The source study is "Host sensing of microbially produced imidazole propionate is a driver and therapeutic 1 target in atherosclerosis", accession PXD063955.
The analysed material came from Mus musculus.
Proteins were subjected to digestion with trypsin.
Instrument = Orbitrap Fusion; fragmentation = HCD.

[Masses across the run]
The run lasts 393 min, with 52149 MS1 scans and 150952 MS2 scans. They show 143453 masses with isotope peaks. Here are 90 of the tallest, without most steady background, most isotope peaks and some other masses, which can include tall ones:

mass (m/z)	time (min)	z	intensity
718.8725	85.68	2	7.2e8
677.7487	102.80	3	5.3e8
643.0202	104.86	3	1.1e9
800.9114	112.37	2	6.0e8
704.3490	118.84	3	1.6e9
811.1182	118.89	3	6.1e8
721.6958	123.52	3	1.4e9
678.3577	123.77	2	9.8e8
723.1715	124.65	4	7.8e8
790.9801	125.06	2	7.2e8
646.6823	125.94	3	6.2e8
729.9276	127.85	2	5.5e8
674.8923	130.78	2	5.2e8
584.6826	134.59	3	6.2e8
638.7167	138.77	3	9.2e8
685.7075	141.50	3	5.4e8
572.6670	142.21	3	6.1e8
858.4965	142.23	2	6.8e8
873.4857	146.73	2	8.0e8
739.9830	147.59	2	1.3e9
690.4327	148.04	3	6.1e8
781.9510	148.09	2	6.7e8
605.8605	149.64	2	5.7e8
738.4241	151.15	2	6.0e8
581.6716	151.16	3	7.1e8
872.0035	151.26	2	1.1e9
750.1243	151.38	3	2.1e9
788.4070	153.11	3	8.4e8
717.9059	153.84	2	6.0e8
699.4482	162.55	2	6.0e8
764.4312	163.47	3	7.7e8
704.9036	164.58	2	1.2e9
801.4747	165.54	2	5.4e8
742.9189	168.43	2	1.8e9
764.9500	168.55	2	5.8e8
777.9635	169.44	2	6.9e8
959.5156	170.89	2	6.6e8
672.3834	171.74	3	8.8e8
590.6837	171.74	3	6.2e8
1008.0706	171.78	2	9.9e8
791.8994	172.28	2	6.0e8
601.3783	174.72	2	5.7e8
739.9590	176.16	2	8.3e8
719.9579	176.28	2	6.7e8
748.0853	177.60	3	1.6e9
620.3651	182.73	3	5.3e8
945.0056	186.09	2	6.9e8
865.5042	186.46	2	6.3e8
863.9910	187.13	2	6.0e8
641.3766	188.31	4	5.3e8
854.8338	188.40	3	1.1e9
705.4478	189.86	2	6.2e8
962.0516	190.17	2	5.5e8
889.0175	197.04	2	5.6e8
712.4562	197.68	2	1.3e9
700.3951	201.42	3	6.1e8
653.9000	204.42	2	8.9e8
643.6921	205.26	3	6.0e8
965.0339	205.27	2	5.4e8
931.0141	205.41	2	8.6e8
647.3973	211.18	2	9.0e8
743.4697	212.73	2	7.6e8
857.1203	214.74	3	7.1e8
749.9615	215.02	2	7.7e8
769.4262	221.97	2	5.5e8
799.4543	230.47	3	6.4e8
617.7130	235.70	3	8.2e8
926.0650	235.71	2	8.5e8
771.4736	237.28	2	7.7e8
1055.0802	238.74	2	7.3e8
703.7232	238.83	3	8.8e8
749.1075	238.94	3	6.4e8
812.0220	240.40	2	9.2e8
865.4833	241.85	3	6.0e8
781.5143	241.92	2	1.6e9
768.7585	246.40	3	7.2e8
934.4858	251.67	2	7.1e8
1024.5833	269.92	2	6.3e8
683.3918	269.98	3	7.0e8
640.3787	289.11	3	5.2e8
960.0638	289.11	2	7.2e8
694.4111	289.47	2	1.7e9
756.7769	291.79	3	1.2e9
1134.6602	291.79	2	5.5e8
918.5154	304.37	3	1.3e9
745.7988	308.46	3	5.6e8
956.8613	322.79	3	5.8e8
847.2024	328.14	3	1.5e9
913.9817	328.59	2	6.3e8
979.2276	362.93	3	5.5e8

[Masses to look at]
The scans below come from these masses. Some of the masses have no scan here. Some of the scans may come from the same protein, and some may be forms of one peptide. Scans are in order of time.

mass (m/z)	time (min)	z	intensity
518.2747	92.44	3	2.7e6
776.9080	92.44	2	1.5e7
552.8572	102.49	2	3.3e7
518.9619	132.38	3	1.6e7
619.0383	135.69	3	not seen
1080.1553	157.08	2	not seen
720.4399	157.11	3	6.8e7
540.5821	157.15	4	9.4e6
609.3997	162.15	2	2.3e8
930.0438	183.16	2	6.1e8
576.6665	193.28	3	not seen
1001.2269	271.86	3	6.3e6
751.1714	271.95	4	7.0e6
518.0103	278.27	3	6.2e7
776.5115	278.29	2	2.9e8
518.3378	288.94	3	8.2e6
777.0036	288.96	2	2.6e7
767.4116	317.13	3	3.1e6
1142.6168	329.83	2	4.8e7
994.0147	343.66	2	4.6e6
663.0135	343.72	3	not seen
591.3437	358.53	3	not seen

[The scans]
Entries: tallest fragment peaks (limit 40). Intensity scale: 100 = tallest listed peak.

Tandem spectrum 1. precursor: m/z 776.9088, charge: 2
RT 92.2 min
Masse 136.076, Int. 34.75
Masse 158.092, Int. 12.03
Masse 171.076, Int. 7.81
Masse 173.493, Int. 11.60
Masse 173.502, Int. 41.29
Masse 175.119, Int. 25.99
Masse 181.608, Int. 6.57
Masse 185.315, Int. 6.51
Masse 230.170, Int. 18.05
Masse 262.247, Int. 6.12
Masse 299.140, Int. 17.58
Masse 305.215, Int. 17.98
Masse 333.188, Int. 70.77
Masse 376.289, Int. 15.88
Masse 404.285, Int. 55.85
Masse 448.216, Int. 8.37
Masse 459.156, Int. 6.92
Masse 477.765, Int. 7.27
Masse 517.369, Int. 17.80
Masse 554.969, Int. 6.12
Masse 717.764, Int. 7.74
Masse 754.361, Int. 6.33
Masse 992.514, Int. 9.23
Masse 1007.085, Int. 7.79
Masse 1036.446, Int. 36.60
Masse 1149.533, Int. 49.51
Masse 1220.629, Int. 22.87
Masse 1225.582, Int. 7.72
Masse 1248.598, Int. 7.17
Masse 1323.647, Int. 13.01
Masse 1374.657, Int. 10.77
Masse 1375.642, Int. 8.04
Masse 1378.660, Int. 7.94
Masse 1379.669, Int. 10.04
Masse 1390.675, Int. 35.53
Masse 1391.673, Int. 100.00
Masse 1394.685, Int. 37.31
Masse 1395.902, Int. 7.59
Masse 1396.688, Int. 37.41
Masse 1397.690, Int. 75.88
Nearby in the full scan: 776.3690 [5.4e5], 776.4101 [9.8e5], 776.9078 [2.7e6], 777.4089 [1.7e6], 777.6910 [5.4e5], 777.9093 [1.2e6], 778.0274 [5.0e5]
Matched peaks:
m/z 175.119: y1 +R
m/z 333.188: y3 +SA
m/z 448.216: y4 +D
m/z 1036.446: y10
m/z 1149.533: y11 +I
m/z 404.285: b1 +[+304.2071]-V
m/z 517.369: b2 +I
m/z 992.514: b7
m/z 1220.629: b9 +LD
m/z 158.092: y1-NH3
m/z 376.289: a1
m/z 305.215: whole tag
Assignment: [+304.2071]-VIGSGC[+57.0215]NLDSAR
ID confidence: near certain, 99%
From: L-lactate dehydrogenase A chain (Ldha, P06151) (or a close relative)

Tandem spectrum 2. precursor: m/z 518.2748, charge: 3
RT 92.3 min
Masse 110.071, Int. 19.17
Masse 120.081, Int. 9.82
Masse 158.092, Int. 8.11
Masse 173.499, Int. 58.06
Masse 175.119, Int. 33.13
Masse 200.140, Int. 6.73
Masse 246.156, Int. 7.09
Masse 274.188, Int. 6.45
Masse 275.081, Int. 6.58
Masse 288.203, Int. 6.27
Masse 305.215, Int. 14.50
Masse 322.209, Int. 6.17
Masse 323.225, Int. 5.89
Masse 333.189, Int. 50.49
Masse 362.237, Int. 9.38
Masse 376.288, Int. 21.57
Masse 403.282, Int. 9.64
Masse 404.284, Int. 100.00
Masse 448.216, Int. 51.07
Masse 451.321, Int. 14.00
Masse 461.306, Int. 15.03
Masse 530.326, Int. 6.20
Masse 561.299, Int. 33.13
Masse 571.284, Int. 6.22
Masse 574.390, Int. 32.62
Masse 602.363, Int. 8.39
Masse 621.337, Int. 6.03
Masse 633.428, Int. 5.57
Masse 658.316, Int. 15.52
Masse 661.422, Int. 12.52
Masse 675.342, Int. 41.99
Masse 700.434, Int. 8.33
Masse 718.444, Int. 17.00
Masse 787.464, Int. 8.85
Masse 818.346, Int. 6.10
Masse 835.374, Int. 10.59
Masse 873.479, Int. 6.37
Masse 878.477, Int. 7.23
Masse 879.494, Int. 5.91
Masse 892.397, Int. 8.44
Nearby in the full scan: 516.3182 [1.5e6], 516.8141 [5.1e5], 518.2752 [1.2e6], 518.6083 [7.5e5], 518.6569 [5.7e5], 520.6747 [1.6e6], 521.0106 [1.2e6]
The same neutral mass as scan 1, at another charge and at about the same time. Shared peaks include that scan's b1, y1, y3 and y4.
Matched peaks:
m/z 175.119: y1 +R
m/z 246.156: y2 +A
m/z 333.189: y3 +S
m/z 448.216: y4 +D
m/z 561.299: y5 +L
m/z 675.342: y6 +N
m/z 835.374: y7 +C[+57.0215]
m/z 892.397: y8 +G
m/z 404.284: b1 +[+304.2071]-V
m/z 574.390: b3 +IG
m/z 661.422: b4 +S
m/z 718.444: b5 +G
m/z 878.477: b6 +C[+57.0215]
m/z 158.092: y1-NH3
m/z 658.316: y6-NH3
m/z 818.346: y7-NH3
m/z 700.434: b5-H2O
m/z 376.288: a1
m/z 633.428: a4
m/z 275.081: C[+57.0215]N internal
m/z 305.215: whole tag
Assignment: [+304.2071]-VIGSGC[+57.0215]NLDSAR
ID confidence: near certain, 98%
From: L-lactate dehydrogenase A chain (Ldha, P06151) (or a close relative)

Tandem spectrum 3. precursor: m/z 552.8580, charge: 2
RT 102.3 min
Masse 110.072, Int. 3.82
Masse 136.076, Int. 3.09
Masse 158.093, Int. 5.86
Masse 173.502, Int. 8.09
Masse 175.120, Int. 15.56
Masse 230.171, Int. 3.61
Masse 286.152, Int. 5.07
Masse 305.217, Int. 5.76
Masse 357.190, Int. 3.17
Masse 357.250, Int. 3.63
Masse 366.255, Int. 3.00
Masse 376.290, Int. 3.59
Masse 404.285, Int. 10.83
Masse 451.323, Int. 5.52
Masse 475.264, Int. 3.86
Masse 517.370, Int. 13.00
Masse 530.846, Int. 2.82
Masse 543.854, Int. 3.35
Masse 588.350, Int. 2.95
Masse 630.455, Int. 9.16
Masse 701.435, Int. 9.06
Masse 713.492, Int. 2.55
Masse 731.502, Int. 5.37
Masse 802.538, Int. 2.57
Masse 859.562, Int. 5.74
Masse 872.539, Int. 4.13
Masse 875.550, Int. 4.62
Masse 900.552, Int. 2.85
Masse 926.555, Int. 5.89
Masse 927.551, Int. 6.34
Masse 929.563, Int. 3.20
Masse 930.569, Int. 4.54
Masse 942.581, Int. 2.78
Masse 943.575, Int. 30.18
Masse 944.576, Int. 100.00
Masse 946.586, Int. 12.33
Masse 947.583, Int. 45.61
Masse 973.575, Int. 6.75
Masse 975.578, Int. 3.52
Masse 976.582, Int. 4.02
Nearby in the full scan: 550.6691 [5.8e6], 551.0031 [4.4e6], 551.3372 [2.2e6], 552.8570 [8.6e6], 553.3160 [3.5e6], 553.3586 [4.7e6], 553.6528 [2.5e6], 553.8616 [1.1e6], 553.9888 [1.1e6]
Matched peaks:
m/z 175.120: y1 +R
m/z 475.264: y5
m/z 588.350: y6 +I
m/z 701.435: y7 +I
m/z 404.285: b1 +[+304.2071]-V
m/z 517.370: b2 +I
m/z 630.455: b3 +I
m/z 731.502: b4 +T
m/z 802.538: b5 +A
m/z 859.562: b6 +G
m/z 158.093: y1-NH3
m/z 286.152: y3-NH3
m/z 357.190: y4-NH3
m/z 713.492: b4-H2O
m/z 376.290: a1
m/z 543.854: precursor-H2O 2+
m/z 305.217: whole tag
Assignment: [+304.2071]-VIITAGAR
ID confidence: near certain, 99%
From: L-lactate dehydrogenase A chain (Ldha, P06151) (or a close relative)

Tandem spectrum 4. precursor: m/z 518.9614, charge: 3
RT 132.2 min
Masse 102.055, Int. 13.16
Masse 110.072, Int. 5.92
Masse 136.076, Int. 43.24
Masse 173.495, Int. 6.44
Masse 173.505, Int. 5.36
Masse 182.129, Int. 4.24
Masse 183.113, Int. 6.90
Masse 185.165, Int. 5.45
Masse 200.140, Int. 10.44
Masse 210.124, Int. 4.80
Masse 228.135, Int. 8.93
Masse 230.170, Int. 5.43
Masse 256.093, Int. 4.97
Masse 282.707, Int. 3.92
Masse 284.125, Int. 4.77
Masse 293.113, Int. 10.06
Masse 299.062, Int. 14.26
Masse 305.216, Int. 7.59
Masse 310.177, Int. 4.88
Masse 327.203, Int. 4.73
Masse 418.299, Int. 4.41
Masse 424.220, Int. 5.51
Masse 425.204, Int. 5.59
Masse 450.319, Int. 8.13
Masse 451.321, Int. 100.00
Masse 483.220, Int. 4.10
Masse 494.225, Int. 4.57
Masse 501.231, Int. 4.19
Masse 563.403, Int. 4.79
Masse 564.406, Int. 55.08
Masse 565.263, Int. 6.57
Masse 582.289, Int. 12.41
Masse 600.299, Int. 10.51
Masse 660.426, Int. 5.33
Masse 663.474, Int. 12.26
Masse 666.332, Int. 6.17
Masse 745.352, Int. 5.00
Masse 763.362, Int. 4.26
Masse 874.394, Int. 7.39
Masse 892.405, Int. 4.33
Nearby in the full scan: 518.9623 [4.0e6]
Matched peaks:
m/z 451.321: y1 +K[+304.2071]
m/z 564.406: y2 +I
m/z 282.707: y2 2+
m/z 663.474: y3 +V
m/z 228.135: b2 +QV
m/z 327.203: b3 +V
m/z 600.299: b6 +DSA
m/z 763.362: b7 +Y
m/z 892.405: b8 +E
m/z 210.124: b2-H2O
m/z 310.177: b3-NH3
m/z 424.220: b4-H2O
m/z 425.204: b4-NH3
m/z 582.289: b6-H2O
m/z 745.352: b7-H2O
m/z 874.394: b8-H2O
m/z 200.140: a2
m/z 293.113: YE internal
m/z 102.055: E immonium
m/z 136.076: Y immonium
m/z 305.216: whole tag
Assignment: QVVDSAYEVIK[+304.2071]
ID confidence: near certain, 99%
From: L-lactate dehydrogenase A chain (Ldha, P06151)

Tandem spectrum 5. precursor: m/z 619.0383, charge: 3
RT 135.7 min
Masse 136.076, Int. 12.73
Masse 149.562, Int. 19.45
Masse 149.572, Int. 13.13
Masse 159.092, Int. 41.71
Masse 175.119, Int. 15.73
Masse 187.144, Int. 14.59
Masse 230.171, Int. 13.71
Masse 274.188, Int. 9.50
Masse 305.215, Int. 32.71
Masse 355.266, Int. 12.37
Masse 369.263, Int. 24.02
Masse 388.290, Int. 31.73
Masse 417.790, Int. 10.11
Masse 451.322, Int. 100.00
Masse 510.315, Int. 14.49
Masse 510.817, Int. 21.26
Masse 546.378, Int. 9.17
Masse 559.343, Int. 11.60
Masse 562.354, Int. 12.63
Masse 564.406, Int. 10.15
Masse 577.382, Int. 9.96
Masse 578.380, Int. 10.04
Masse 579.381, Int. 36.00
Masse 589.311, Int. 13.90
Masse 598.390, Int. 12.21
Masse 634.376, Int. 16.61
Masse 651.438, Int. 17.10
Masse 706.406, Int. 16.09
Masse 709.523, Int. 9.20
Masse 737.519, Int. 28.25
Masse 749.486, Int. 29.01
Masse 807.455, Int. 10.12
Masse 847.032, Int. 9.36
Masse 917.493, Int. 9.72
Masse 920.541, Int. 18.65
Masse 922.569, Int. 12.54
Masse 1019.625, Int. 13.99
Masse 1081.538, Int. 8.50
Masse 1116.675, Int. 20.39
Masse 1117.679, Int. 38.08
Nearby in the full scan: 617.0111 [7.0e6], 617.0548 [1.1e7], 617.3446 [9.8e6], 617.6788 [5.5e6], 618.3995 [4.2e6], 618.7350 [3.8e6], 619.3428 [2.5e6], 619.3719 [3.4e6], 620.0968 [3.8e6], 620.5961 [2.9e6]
Matched peaks:
m/z 451.322: y1 +K[+304.2071]
m/z 579.381: y2 +Q
m/z 749.486: y4 +GI
m/z 706.406: b4
m/z 807.455: b5 +T
m/z 920.541: b6 +L
m/z 562.354: y2-NH3
m/z 159.092: W immonium
m/z 305.215: whole tag
Assignment: K[+304.2071]SADTLWGIQK[+304.2071]
ID confidence: likely, 75%
Also possible: [+304.2071]-KSADTLWGIQK[+304.2071] (long shot, 15%)
These differ only in where the modification sits.
From: L-lactate dehydrogenase A chain (Ldha, P06151)

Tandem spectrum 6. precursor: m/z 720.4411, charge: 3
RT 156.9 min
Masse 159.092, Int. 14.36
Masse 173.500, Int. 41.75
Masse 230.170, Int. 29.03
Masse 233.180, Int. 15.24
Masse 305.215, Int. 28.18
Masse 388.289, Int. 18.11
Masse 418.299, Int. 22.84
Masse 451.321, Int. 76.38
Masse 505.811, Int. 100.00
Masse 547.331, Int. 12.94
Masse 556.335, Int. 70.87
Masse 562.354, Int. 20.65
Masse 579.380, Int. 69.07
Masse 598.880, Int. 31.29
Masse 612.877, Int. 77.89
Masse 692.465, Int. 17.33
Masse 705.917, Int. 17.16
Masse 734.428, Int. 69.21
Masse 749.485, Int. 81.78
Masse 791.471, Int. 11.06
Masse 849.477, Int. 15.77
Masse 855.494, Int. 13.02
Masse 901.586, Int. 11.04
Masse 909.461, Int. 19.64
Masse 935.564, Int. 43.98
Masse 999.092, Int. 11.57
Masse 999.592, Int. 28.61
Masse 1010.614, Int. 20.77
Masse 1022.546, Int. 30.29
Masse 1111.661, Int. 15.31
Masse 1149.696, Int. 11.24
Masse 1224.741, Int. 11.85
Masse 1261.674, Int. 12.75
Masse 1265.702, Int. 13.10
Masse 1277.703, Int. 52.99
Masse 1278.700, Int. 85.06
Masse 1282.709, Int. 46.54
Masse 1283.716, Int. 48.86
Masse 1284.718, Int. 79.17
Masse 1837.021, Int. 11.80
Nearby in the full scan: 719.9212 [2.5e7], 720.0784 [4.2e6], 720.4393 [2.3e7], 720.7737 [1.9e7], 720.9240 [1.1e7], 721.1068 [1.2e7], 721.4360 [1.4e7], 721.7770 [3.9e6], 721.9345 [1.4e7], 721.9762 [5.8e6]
Matched peaks:
m/z 451.321: y1 +K[+304.2071]
m/z 579.380: y2 +Q
m/z 692.465: y3 +I
m/z 749.485: y4 +G
m/z 935.564: y5 +W
m/z 1149.696: y7 +TL
m/z 1010.614: b4
m/z 505.811: b4 2+
m/z 1111.661: b5 +T
m/z 556.335: b5 2+
m/z 1224.741: b6 +L
m/z 612.877: b6 2+
m/z 705.917: b7 2+ +W
m/z 734.428: b8 2+ +G
m/z 562.354: y2-NH3
m/z 547.331: b5-H2O 2+
m/z 159.092: W immonium
m/z 305.215: whole tag
Assignment: [+304.2071]-K[+304.2071]SADTLWGIQK[+304.2071]
ID confidence: near certain, 99%
From: L-lactate dehydrogenase A chain (Ldha, P06151)

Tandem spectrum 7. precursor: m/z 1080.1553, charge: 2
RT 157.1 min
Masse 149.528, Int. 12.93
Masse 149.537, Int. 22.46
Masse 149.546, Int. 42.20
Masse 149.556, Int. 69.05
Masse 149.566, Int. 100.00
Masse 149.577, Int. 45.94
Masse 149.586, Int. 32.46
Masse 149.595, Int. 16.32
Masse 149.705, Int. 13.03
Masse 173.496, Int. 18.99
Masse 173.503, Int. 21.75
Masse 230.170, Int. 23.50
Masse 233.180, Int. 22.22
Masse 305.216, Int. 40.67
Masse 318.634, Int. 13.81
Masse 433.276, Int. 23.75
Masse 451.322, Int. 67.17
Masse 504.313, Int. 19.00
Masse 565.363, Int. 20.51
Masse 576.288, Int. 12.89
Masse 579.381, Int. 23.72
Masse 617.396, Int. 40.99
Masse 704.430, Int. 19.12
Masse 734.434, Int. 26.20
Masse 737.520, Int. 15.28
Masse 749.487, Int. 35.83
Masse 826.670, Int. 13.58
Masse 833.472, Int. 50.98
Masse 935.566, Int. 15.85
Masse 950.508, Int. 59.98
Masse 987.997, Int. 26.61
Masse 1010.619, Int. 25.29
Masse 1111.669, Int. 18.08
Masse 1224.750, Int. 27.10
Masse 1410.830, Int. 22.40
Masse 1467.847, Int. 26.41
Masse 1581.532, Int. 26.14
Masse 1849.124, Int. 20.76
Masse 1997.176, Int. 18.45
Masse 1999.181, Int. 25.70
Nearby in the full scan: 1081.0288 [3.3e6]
Same neutral mass as scan 6, at another charge and at about the same time. Recurring here: that scan's b4, b5, b6, b8 2+, y1, y2, y4 and y5.
Matched peaks:
m/z 451.322: y1 +K[+304.2071]
m/z 579.381: y2 +Q
m/z 749.487: y4 +GI
m/z 935.566: y5 +W
m/z 737.520: b1 +[+304.2071]-K[+304.2071]
m/z 1010.619: b4 +SAD
m/z 1111.669: b5 +T
m/z 1224.750: b6 +L
m/z 1410.830: b7 +W
m/z 1467.847: b8 +G
m/z 734.434: b8 2+
m/z 305.216: whole tag
Assignment: [+304.2071]-K[+304.2071]SADTLWGIQK[+304.2071]
ID confidence: near certain, 99%
From: L-lactate dehydrogenase A chain (Ldha, P06151)

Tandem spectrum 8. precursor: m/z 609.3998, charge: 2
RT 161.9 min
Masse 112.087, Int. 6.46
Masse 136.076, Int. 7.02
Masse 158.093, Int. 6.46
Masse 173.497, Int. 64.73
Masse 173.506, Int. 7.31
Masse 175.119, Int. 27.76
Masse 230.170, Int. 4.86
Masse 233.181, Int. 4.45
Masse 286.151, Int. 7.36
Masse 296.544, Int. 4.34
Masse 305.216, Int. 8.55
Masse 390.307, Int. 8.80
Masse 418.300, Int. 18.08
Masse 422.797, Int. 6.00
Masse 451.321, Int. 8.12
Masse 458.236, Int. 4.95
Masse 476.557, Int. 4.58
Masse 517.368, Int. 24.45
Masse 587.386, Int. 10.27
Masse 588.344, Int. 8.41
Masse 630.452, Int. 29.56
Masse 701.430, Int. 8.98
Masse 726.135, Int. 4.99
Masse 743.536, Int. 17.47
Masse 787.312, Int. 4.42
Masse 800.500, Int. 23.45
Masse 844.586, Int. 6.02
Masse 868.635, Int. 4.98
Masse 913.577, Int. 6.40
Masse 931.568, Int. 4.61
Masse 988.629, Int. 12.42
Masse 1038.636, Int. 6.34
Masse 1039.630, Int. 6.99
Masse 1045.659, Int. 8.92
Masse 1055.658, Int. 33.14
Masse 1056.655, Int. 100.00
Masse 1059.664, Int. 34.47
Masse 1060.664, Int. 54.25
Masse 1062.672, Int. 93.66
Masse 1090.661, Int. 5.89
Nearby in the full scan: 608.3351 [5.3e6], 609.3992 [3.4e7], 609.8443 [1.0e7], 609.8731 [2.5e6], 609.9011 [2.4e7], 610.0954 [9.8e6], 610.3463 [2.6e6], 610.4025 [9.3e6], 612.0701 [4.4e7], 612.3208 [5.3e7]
Compared with scan 3, the neutral mass is about 113.08 Da heavier. Recurring here: scan 3's y1, y6 and y7. Moved by the same mass: scan 3's b1 to 517.368 (b2 here), b2 to 630.452 (b3 here), b3 to 743.536 (b4 here), b4 to 844.586 (b5 here).
Matched peaks:
m/z 175.119: y1 +R
m/z 588.344: y6
m/z 701.430: y7 +I
m/z 800.500: y8 +V
m/z 418.300: b1 +[+304.2071]-L
m/z 517.368: b2 +V
m/z 630.452: b3 +I
m/z 743.536: b4 +I
m/z 844.586: b5 +T
m/z 158.093: y1-NH3
m/z 286.151: y3-NH3
m/z 458.236: y5-NH3
m/z 390.307: a1
m/z 112.087: R-NH3 immonium
m/z 305.216: whole tag
Assignment: [+304.2071]-LVIITAGAR
ID confidence: near certain, 99%
From: L-lactate dehydrogenase A chain (Ldha, P06151) (or a close relative)

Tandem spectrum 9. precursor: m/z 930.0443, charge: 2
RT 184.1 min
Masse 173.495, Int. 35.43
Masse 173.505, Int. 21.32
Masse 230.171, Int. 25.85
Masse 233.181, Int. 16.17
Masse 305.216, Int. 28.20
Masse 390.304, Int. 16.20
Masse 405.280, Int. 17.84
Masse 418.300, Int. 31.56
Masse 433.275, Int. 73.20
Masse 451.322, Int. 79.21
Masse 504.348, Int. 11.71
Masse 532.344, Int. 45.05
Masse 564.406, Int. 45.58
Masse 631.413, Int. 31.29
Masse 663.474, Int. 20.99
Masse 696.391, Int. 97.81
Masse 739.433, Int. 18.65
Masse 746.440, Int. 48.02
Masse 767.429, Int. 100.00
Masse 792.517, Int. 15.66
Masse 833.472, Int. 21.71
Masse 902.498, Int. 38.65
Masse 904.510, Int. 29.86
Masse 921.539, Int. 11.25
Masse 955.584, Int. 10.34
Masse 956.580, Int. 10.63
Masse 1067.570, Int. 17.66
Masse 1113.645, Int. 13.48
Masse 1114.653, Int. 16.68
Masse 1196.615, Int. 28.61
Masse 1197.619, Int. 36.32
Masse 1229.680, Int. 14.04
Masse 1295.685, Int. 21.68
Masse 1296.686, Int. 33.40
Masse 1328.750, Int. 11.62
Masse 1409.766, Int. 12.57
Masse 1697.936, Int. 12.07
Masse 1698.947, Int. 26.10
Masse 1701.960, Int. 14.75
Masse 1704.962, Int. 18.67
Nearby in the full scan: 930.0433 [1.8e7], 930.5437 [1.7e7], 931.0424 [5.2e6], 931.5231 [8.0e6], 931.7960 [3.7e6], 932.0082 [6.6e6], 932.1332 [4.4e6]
Compared with scan 4, this peptide measures about 304.21 Da heavier. Recurring here: that scan's y1, y2 and y3. Shifted by that mass: that scan's b2 to 532.344, b3 to 631.413, b6 to 904.510, b7 to 1067.570, b8 to 1196.615.
Matched peaks:
m/z 451.322: y1 +K[+304.2071]
m/z 564.406: y2 +I
m/z 663.474: y3 +V
m/z 792.517: y4 +E
m/z 955.584: y5 +Y
m/z 1113.645: y7 +SA
m/z 433.275: b1 +[+304.2071]-Q
m/z 532.344: b2 +V
m/z 631.413: b3 +V
m/z 746.440: b4 +D
m/z 833.472: b5 +S
m/z 904.510: b6 +A
m/z 1067.570: b7 +Y
m/z 1196.615: b8 +E
m/z 1295.685: b9 +V
m/z 405.280: a1
m/z 504.348: a2
m/z 921.539: precursor-NH3 2+
m/z 305.216: whole tag
m/z 956.580: y5 iso1
m/z 1114.653: y7 iso1
m/z 1197.619: b8 iso1
m/z 1296.686: b9 iso1
Assignment: [+304.2071]-QVVDSAYEVIK[+304.2071]
ID confidence: near certain, 99%
From: L-lactate dehydrogenase A chain (Ldha, P06151)

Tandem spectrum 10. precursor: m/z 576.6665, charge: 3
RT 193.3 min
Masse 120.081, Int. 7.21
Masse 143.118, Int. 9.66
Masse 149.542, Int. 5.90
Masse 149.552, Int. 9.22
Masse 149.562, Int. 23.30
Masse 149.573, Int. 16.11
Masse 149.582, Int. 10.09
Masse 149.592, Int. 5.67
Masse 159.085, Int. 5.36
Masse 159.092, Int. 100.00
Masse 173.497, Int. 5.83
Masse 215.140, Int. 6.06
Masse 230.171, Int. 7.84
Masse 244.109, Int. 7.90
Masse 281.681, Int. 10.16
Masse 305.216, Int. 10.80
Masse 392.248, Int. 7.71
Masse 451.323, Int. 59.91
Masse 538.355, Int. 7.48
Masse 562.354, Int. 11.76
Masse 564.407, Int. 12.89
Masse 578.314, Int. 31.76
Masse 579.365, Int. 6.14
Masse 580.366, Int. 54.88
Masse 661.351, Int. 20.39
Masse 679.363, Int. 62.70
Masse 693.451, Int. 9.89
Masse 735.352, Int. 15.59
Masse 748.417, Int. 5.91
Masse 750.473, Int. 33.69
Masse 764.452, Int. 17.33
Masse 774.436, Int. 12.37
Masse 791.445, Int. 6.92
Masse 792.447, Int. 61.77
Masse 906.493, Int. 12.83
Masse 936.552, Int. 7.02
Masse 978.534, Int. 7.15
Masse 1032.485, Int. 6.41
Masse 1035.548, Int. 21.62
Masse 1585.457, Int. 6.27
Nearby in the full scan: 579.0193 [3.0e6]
Matched peaks:
m/z 451.323: y1 +K[+304.2071]
m/z 580.366: y2 +Q[+0.9840]
m/z 693.451: y3 +I
m/z 750.473: y4 +G
m/z 936.552: y5 +W
m/z 392.248: b1 +[+304.2071]-S
m/z 578.314: b3 +AD
m/z 679.363: b4 +T
m/z 792.447: b5 +L
m/z 978.534: b6 +W
m/z 1035.548: b7 +G
m/z 562.354: y2-H2O
m/z 661.351: b4-H2O
m/z 774.436: b5-H2O
m/z 764.452: a5
m/z 215.140: TL internal
m/z 244.109: WG internal
m/z 159.092: W immonium
m/z 305.216: whole tag
Assignment: [+304.2071]-SADTLWGIQ[+0.9840]K[+304.2071]
ID confidence: near certain, 99%
From: L-lactate dehydrogenase A chain (Ldha, P06151)

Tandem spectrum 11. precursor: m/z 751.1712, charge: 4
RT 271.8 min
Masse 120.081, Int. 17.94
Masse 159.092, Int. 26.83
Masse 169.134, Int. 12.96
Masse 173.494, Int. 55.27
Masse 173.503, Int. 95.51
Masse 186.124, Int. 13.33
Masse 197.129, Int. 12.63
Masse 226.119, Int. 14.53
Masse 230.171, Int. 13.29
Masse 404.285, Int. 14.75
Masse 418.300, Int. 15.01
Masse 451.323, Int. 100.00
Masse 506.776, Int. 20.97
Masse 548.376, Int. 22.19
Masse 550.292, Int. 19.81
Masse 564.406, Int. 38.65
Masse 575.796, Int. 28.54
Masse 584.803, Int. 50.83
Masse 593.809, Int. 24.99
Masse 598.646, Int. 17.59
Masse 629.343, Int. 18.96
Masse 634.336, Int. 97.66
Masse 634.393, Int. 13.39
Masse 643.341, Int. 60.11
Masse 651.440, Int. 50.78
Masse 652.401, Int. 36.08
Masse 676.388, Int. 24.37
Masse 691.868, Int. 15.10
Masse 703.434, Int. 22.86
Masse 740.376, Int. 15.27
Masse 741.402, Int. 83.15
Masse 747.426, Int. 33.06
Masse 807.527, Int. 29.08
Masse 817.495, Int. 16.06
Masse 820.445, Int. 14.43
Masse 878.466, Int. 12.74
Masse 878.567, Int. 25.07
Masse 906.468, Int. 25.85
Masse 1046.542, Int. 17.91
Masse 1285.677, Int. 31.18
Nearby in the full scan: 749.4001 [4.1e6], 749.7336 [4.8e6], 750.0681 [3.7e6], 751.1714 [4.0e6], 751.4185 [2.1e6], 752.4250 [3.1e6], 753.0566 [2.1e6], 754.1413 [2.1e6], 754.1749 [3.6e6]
Matched peaks:
m/z 451.323: y1 +K[+304.2071]
m/z 564.406: y2 +L
m/z 651.440: y3 +S
m/z 807.527: y5 +GV
m/z 878.567: y6 +A
m/z 404.285: b1 +[+304.2071]-V
m/z 703.434: b4 +LGE
m/z 506.776: b7 2+ +HGD
m/z 550.292: b8 2+ +S
m/z 593.809: b9 2+ +S
m/z 1285.677: b10 +V
m/z 643.341: b10 2+
m/z 691.868: b11 2+ +P
m/z 741.402: b12 2+ +V
m/z 906.468: b15 2+ +WSG
m/z 584.803: b9-H2O 2+
m/z 634.336: b10-H2O 2+
m/z 169.134: VP-CO internal
m/z 197.129: VP internal
m/z 159.092: W immonium
Assignment: [+304.2071]-VLGEHGDSSVPVWSGVNVAGVSLK[+304.2071]
ID confidence: near certain, 99%
From: L-lactate dehydrogenase A chain (Ldha, P06151)

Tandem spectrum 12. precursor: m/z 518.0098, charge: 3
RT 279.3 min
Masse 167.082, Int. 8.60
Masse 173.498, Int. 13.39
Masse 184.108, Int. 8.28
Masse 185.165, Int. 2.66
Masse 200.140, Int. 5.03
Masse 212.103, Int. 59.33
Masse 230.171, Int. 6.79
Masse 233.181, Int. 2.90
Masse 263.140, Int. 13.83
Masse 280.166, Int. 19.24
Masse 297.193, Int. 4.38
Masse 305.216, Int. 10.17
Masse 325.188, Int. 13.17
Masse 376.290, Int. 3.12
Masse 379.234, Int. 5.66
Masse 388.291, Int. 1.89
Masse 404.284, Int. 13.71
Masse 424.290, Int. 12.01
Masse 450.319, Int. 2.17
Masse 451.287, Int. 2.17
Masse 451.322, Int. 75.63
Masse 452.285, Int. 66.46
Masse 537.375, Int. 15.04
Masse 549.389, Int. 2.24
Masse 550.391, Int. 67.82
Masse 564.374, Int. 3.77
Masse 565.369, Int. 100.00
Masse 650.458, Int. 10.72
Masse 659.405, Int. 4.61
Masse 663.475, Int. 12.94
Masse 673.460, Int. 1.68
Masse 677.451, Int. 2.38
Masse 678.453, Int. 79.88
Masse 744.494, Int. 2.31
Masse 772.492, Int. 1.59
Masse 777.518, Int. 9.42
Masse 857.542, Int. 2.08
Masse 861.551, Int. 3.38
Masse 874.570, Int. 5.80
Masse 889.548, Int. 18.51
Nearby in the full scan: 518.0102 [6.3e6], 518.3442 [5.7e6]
Matched peaks:
m/z 451.322: y1 +K[+304.2071]
m/z 550.391: y2 +V
m/z 663.475: y3 +I
m/z 777.518: y4 +N
m/z 874.570: y5 +P
m/z 452.285: b1 +[+304.2071]-F
m/z 565.369: b2 +I
m/z 678.453: b3 +I
m/z 889.548: b5 +PN
m/z 857.542: y5-NH3
m/z 424.290: a1
m/z 537.375: a2
m/z 650.458: a3
m/z 861.551: a5
m/z 184.108: PN-CO internal
m/z 212.103: PN internal
m/z 325.188: IPN internal
m/z 305.216: whole tag
Assignment: [+304.2071]-FIIPNIVK[+304.2071]
ID confidence: near certain, 99%
From: L-lactate dehydrogenase A chain (Ldha, P06151)

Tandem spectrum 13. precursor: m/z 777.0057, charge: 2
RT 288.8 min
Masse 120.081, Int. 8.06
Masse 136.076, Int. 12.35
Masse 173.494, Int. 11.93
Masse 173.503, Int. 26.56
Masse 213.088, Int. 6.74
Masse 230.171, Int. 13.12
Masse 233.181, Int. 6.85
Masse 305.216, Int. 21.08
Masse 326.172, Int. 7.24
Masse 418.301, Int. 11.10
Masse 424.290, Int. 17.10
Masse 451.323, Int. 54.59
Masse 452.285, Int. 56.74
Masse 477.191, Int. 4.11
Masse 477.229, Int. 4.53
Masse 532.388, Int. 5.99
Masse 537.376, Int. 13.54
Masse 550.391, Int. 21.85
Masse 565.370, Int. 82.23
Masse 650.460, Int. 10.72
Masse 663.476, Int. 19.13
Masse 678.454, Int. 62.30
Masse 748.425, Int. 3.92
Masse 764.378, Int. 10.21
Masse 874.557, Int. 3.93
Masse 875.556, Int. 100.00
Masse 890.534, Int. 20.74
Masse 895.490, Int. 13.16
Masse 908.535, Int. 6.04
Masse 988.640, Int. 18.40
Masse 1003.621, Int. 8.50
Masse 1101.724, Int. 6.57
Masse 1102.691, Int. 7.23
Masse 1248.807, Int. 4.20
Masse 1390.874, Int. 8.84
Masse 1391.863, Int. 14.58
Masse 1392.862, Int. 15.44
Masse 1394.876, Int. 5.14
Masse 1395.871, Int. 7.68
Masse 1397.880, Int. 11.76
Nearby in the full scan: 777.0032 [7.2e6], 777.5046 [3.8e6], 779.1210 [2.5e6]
Matched peaks:
m/z 451.323: y1 +K[+304.2071]
m/z 550.391: y2 +V
m/z 663.476: y3 +I
m/z 875.556: y5 +PD
m/z 988.640: y6 +I
m/z 1101.724: y7 +I
m/z 452.285: b1 +[+304.2071]-F
m/z 565.370: b2 +I
m/z 678.454: b3 +I
m/z 890.534: b5 +PD
m/z 1003.621: b6 +I
m/z 1102.691: b7 +V
m/z 424.290: a1
m/z 537.376: a2
m/z 650.460: a3
m/z 213.088: PD internal
m/z 326.172: IPD internal
m/z 120.081: F immonium
m/z 305.216: whole tag
Assignment: [+304.2071]-FIIPDIVK[+304.2071]
ID confidence: near certain, 99%
From: L-lactate dehydrogenase A chain (Ldha, P06151) (or a close relative)

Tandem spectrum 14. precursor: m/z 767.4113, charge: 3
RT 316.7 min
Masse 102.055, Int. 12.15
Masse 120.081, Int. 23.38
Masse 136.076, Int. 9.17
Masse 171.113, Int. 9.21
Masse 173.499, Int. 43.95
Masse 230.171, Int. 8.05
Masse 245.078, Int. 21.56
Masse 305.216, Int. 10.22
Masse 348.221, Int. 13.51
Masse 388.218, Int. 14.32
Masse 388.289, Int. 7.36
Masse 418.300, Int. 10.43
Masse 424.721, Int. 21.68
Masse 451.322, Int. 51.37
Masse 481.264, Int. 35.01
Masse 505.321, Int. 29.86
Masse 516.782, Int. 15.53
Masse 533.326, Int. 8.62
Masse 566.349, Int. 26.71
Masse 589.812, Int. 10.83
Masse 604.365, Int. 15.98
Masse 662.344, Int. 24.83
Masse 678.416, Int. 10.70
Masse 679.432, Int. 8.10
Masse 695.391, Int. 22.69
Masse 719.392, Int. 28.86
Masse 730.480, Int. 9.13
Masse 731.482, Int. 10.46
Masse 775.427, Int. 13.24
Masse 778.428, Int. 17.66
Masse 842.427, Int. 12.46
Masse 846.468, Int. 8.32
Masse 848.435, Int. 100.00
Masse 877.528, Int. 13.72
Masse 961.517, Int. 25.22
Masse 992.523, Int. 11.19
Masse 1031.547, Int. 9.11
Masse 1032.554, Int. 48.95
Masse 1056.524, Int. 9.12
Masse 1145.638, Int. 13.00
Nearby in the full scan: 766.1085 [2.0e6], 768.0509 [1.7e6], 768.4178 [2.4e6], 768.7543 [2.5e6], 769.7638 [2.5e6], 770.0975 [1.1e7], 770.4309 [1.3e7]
Matched peaks:
m/z 451.322: y1 +K[+304.2071]
m/z 566.349: y2 +D
m/z 695.391: y3 +E
m/z 842.427: y4 +M[+15.9949]
m/z 1056.524: y6 +DV
m/z 533.326: b2 +[+304.2071]-DL
m/z 604.365: b3 +A
m/z 719.392: b4 +D
m/z 848.435: b5 +E
m/z 961.517: b6 +L
m/z 1032.554: b7 +A
m/z 1145.638: b8 +L
m/z 778.428: y4-CH4SO
m/z 992.523: y6-CH4SO
m/z 245.078: DE internal
m/z 102.055: E immonium
m/z 305.216: whole tag
Assignment: [+304.2071]-DLADELALVDVM[+15.9949]EDK[+304.2071]
ID confidence: near certain, 98%
From: L-lactate dehydrogenase A chain (Ldha, P06151)

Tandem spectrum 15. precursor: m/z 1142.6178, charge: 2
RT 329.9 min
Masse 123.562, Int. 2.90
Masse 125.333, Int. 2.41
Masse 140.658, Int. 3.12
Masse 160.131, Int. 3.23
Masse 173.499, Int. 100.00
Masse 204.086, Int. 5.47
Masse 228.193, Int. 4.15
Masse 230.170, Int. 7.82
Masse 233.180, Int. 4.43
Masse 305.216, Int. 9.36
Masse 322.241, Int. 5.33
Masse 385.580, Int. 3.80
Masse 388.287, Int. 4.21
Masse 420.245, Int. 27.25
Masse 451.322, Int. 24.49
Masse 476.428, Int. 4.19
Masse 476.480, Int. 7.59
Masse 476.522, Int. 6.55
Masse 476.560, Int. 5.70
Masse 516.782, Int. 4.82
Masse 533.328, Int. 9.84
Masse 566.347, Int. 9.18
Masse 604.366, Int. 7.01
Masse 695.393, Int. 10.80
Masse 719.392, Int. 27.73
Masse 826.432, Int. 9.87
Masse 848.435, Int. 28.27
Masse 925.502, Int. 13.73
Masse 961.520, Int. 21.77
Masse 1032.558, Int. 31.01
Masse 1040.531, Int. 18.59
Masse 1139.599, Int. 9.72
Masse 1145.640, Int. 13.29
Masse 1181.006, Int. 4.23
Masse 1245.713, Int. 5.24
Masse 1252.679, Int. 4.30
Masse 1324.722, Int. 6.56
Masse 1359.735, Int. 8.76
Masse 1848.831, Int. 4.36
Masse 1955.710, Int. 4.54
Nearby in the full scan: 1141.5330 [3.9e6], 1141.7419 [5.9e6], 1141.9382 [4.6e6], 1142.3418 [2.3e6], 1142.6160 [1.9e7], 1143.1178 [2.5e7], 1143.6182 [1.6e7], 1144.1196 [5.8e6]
Relative to scan 14, the neutral mass is about 15.99 Da lighter. Recurring here: scan 14's b4, b5, b6, b7, b8, y1, y2 and y3. Shifted by that mass: scan 14's y4 to 826.432, y6 to 1040.531.
Matched peaks:
m/z 451.322: y1 +K[+304.2071]
m/z 566.347: y2 +D
m/z 695.393: y3 +E
m/z 826.432: y4 +M
m/z 925.502: y5 +V
m/z 1040.531: y6 +D
m/z 1139.599: y7 +V
m/z 1252.679: y8 +L
m/z 420.245: b1 +[+304.2071]-D
m/z 533.328: b2 +L
m/z 604.366: b3 +A
m/z 719.392: b4 +D
m/z 848.435: b5 +E
m/z 961.520: b6 +L
m/z 1032.558: b7 +A
m/z 1145.640: b8 +L
m/z 1359.735: b10 +VD
m/z 305.216: whole tag
Assignment: [+304.2071]-DLADELALVDVMEDK[+304.2071]
ID confidence: near certain, 99%
From: L-lactate dehydrogenase A chain (Ldha, P06151)

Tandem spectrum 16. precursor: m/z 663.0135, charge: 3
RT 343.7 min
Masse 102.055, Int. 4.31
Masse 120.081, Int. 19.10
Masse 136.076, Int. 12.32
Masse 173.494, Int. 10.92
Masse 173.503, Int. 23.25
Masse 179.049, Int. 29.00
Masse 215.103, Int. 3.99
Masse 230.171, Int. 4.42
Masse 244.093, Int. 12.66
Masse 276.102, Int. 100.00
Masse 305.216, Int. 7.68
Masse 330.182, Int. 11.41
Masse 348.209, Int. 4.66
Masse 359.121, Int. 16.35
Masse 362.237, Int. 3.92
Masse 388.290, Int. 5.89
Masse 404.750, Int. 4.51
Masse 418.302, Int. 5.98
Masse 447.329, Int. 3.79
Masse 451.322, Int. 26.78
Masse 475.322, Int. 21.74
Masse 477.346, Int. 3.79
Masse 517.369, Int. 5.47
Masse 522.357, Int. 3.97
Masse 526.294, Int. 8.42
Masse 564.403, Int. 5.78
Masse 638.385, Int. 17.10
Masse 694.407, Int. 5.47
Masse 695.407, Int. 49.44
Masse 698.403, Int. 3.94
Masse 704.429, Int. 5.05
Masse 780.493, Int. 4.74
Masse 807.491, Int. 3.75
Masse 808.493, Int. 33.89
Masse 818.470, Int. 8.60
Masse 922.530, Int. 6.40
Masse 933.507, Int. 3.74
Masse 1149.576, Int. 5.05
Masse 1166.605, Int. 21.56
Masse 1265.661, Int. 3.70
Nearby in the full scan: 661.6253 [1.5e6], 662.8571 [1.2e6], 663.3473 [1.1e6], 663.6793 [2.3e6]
Matched peaks:
m/z 179.049: y1 +C[+57.0215]
m/z 276.102: y2 +P
m/z 362.237: b1 +[+304.2071]-G
m/z 475.322: b2 +L
m/z 638.385: b3 +Y
m/z 695.407: b4 +G
m/z 808.493: b5 +I
m/z 922.530: b6 +N
m/z 1166.605: b8 +ED
m/z 1149.576: b8-NH3
m/z 447.329: a2
m/z 780.493: a5
m/z 215.103: DV internal
m/z 244.093: NE internal
m/z 359.121: NED internal
m/z 102.055: E immonium
m/z 120.081: F immonium
m/z 136.076: Y immonium
m/z 305.216: whole tag
Assignment: [+304.2071]-GLYGINEDVFLSVPC[+57.0215]
ID confidence: near certain, 99%
From: L-lactate dehydrogenase A chain (Ldha, P06151)

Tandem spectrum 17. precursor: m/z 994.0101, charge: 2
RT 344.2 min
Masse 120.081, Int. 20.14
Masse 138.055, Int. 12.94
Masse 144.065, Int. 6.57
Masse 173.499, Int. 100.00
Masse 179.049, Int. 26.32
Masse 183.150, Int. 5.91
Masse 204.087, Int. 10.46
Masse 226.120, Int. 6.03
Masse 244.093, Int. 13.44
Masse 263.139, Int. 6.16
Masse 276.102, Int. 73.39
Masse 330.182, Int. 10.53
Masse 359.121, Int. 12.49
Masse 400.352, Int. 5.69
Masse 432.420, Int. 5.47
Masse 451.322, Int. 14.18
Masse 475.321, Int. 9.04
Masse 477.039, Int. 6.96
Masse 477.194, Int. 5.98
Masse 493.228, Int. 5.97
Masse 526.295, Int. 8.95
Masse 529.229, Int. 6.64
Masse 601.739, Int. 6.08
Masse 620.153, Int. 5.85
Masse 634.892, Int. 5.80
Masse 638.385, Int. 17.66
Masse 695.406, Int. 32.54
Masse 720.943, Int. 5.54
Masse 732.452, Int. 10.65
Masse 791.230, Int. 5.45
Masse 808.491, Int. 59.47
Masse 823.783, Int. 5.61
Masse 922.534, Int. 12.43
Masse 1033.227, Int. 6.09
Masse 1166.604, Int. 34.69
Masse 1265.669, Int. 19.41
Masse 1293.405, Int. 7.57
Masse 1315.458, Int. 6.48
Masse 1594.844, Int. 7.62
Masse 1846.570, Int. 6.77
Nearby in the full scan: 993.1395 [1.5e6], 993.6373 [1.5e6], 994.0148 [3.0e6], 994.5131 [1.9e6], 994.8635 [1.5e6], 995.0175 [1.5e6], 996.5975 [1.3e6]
The same neutral mass as scan 16, at another charge and at about the same time. Shared peaks include scan 16's b2, b3, b4, b5, b6, b8, y1 and y2.
Matched peaks:
m/z 179.049: y1 +C[+57.0215]
m/z 276.102: y2 +P
m/z 475.321: b2 +[+304.2071]-GL
m/z 638.385: b3 +Y
m/z 695.406: b4 +G
m/z 808.491: b5 +I
m/z 922.534: b6 +N
m/z 1166.604: b8 +ED
m/z 1265.669: b9 +V
m/z 1594.844: b12-H2O
m/z 244.093: NE internal
m/z 359.121: NED internal
m/z 120.081: F immonium
Assignment: [+304.2071]-GLYGINEDVFLSVPC[+57.0215]
ID confidence: near certain, 99%
From: L-lactate dehydrogenase A chain (Ldha, P06151)

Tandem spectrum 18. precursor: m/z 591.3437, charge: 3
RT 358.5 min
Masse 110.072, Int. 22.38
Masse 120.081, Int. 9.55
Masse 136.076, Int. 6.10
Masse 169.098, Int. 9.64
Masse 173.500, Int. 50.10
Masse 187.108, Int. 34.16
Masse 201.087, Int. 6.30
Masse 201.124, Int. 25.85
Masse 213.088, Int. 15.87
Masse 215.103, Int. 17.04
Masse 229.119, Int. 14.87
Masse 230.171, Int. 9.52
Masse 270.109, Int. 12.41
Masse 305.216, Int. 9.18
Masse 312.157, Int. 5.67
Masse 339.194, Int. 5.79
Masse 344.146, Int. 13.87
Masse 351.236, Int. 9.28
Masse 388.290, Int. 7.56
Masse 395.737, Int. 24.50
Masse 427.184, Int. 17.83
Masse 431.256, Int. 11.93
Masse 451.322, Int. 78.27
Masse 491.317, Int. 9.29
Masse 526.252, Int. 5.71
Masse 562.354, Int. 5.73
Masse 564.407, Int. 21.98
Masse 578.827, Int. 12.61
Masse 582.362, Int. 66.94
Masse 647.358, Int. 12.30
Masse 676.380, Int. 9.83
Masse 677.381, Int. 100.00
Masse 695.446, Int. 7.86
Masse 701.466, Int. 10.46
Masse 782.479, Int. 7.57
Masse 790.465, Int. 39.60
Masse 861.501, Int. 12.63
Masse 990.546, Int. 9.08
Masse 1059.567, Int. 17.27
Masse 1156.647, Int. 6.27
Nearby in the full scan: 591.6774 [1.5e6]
Matched peaks:
m/z 451.322: y1 +K[+304.2071]
m/z 582.362: y2 +M
m/z 695.446: y3 +I
m/z 782.479: y4 +S
m/z 491.317: b2 +[+304.2071]-SV
m/z 562.354: b3 +A
m/z 677.381: b4 +D
m/z 790.465: b5 +L
m/z 861.501: b6 +A
m/z 990.546: b7 +E
m/z 1059.567: b8-H2O
m/z 201.087: AE internal
m/z 201.124: SI internal
m/z 229.119: DL internal
m/z 305.216: whole tag
Assignment: [+304.2071]-SVADLAESIMK[+304.2071]
ID confidence: near certain, 99%
From: L-lactate dehydrogenase A chain (Ldha, P06151)

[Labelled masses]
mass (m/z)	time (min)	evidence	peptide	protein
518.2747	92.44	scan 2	[+304.2071]-VIGSGC[+57.0215]NLDSAR	Ldha (or a close relative)
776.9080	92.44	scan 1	[+304.2071]-VIGSGC[+57.0215]NLDSAR	Ldha (or a close relative)
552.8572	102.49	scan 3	[+304.2071]-VIITAGAR	Ldha (or a close relative)
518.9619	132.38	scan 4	QVVDSAYEVIK[+304.2071]	Ldha
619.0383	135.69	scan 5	K[+304.2071]SADTLWGIQK[+304.2071] (site uncertain)	Ldha
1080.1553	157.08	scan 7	[+304.2071]-K[+304.2071]SADTLWGIQK[+304.2071]	Ldha
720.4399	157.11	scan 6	[+304.2071]-K[+304.2071]SADTLWGIQK[+304.2071]	Ldha
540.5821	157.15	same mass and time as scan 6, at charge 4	[+304.2071]-K[+304.2071]SADTLWGIQK[+304.2071]	Ldha
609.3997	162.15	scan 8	[+304.2071]-LVIITAGAR	Ldha (or a close relative)
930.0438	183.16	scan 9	[+304.2071]-QVVDSAYEVIK[+304.2071]	Ldha
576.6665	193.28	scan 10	[+304.2071]-SADTLWGIQ[+0.9840]K[+304.2071]	Ldha
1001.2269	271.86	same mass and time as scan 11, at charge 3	[+304.2071]-VLGEHGDSSVPVWSGVNVAGVSLK[+304.2071]	Ldha
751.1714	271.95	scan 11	[+304.2071]-VLGEHGDSSVPVWSGVNVAGVSLK[+304.2071]	Ldha
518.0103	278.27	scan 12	[+304.2071]-FIIPNIVK[+304.2071]	Ldha
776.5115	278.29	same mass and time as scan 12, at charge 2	[+304.2071]-FIIPNIVK[+304.2071]	Ldha
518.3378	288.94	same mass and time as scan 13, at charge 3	[+304.2071]-FIIPDIVK[+304.2071]	Ldha (or a close relative)
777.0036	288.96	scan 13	[+304.2071]-FIIPDIVK[+304.2071]	Ldha (or a close relative)
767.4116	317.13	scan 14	[+304.2071]-DLADELALVDVM[+15.9949]EDK[+304.2071]	Ldha
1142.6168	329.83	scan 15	[+304.2071]-DLADELALVDVMEDK[+304.2071]	Ldha
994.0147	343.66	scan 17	[+304.2071]-GLYGINEDVFLSVPC[+57.0215]	Ldha
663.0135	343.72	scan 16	[+304.2071]-GLYGINEDVFLSVPC[+57.0215]	Ldha
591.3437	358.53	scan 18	[+304.2071]-SVADLAESIMK[+304.2071]	Ldha

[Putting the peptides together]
- Scans 1, 2, 3, 4, 5, 6, 7, 8, 9, 10, 11, 12, 13, 14, 15, 16, 17 and 18: 12 peptides of L-lactate dehydrogenase A chain (Ldha, P06151). These scans cover residues 43-57, 91-99, 119-126, 158-169, 189-212, 233-243, 255-265, 279-293 and 318-328 of its 332 residues. 4 of the peptides could also come from a close relative.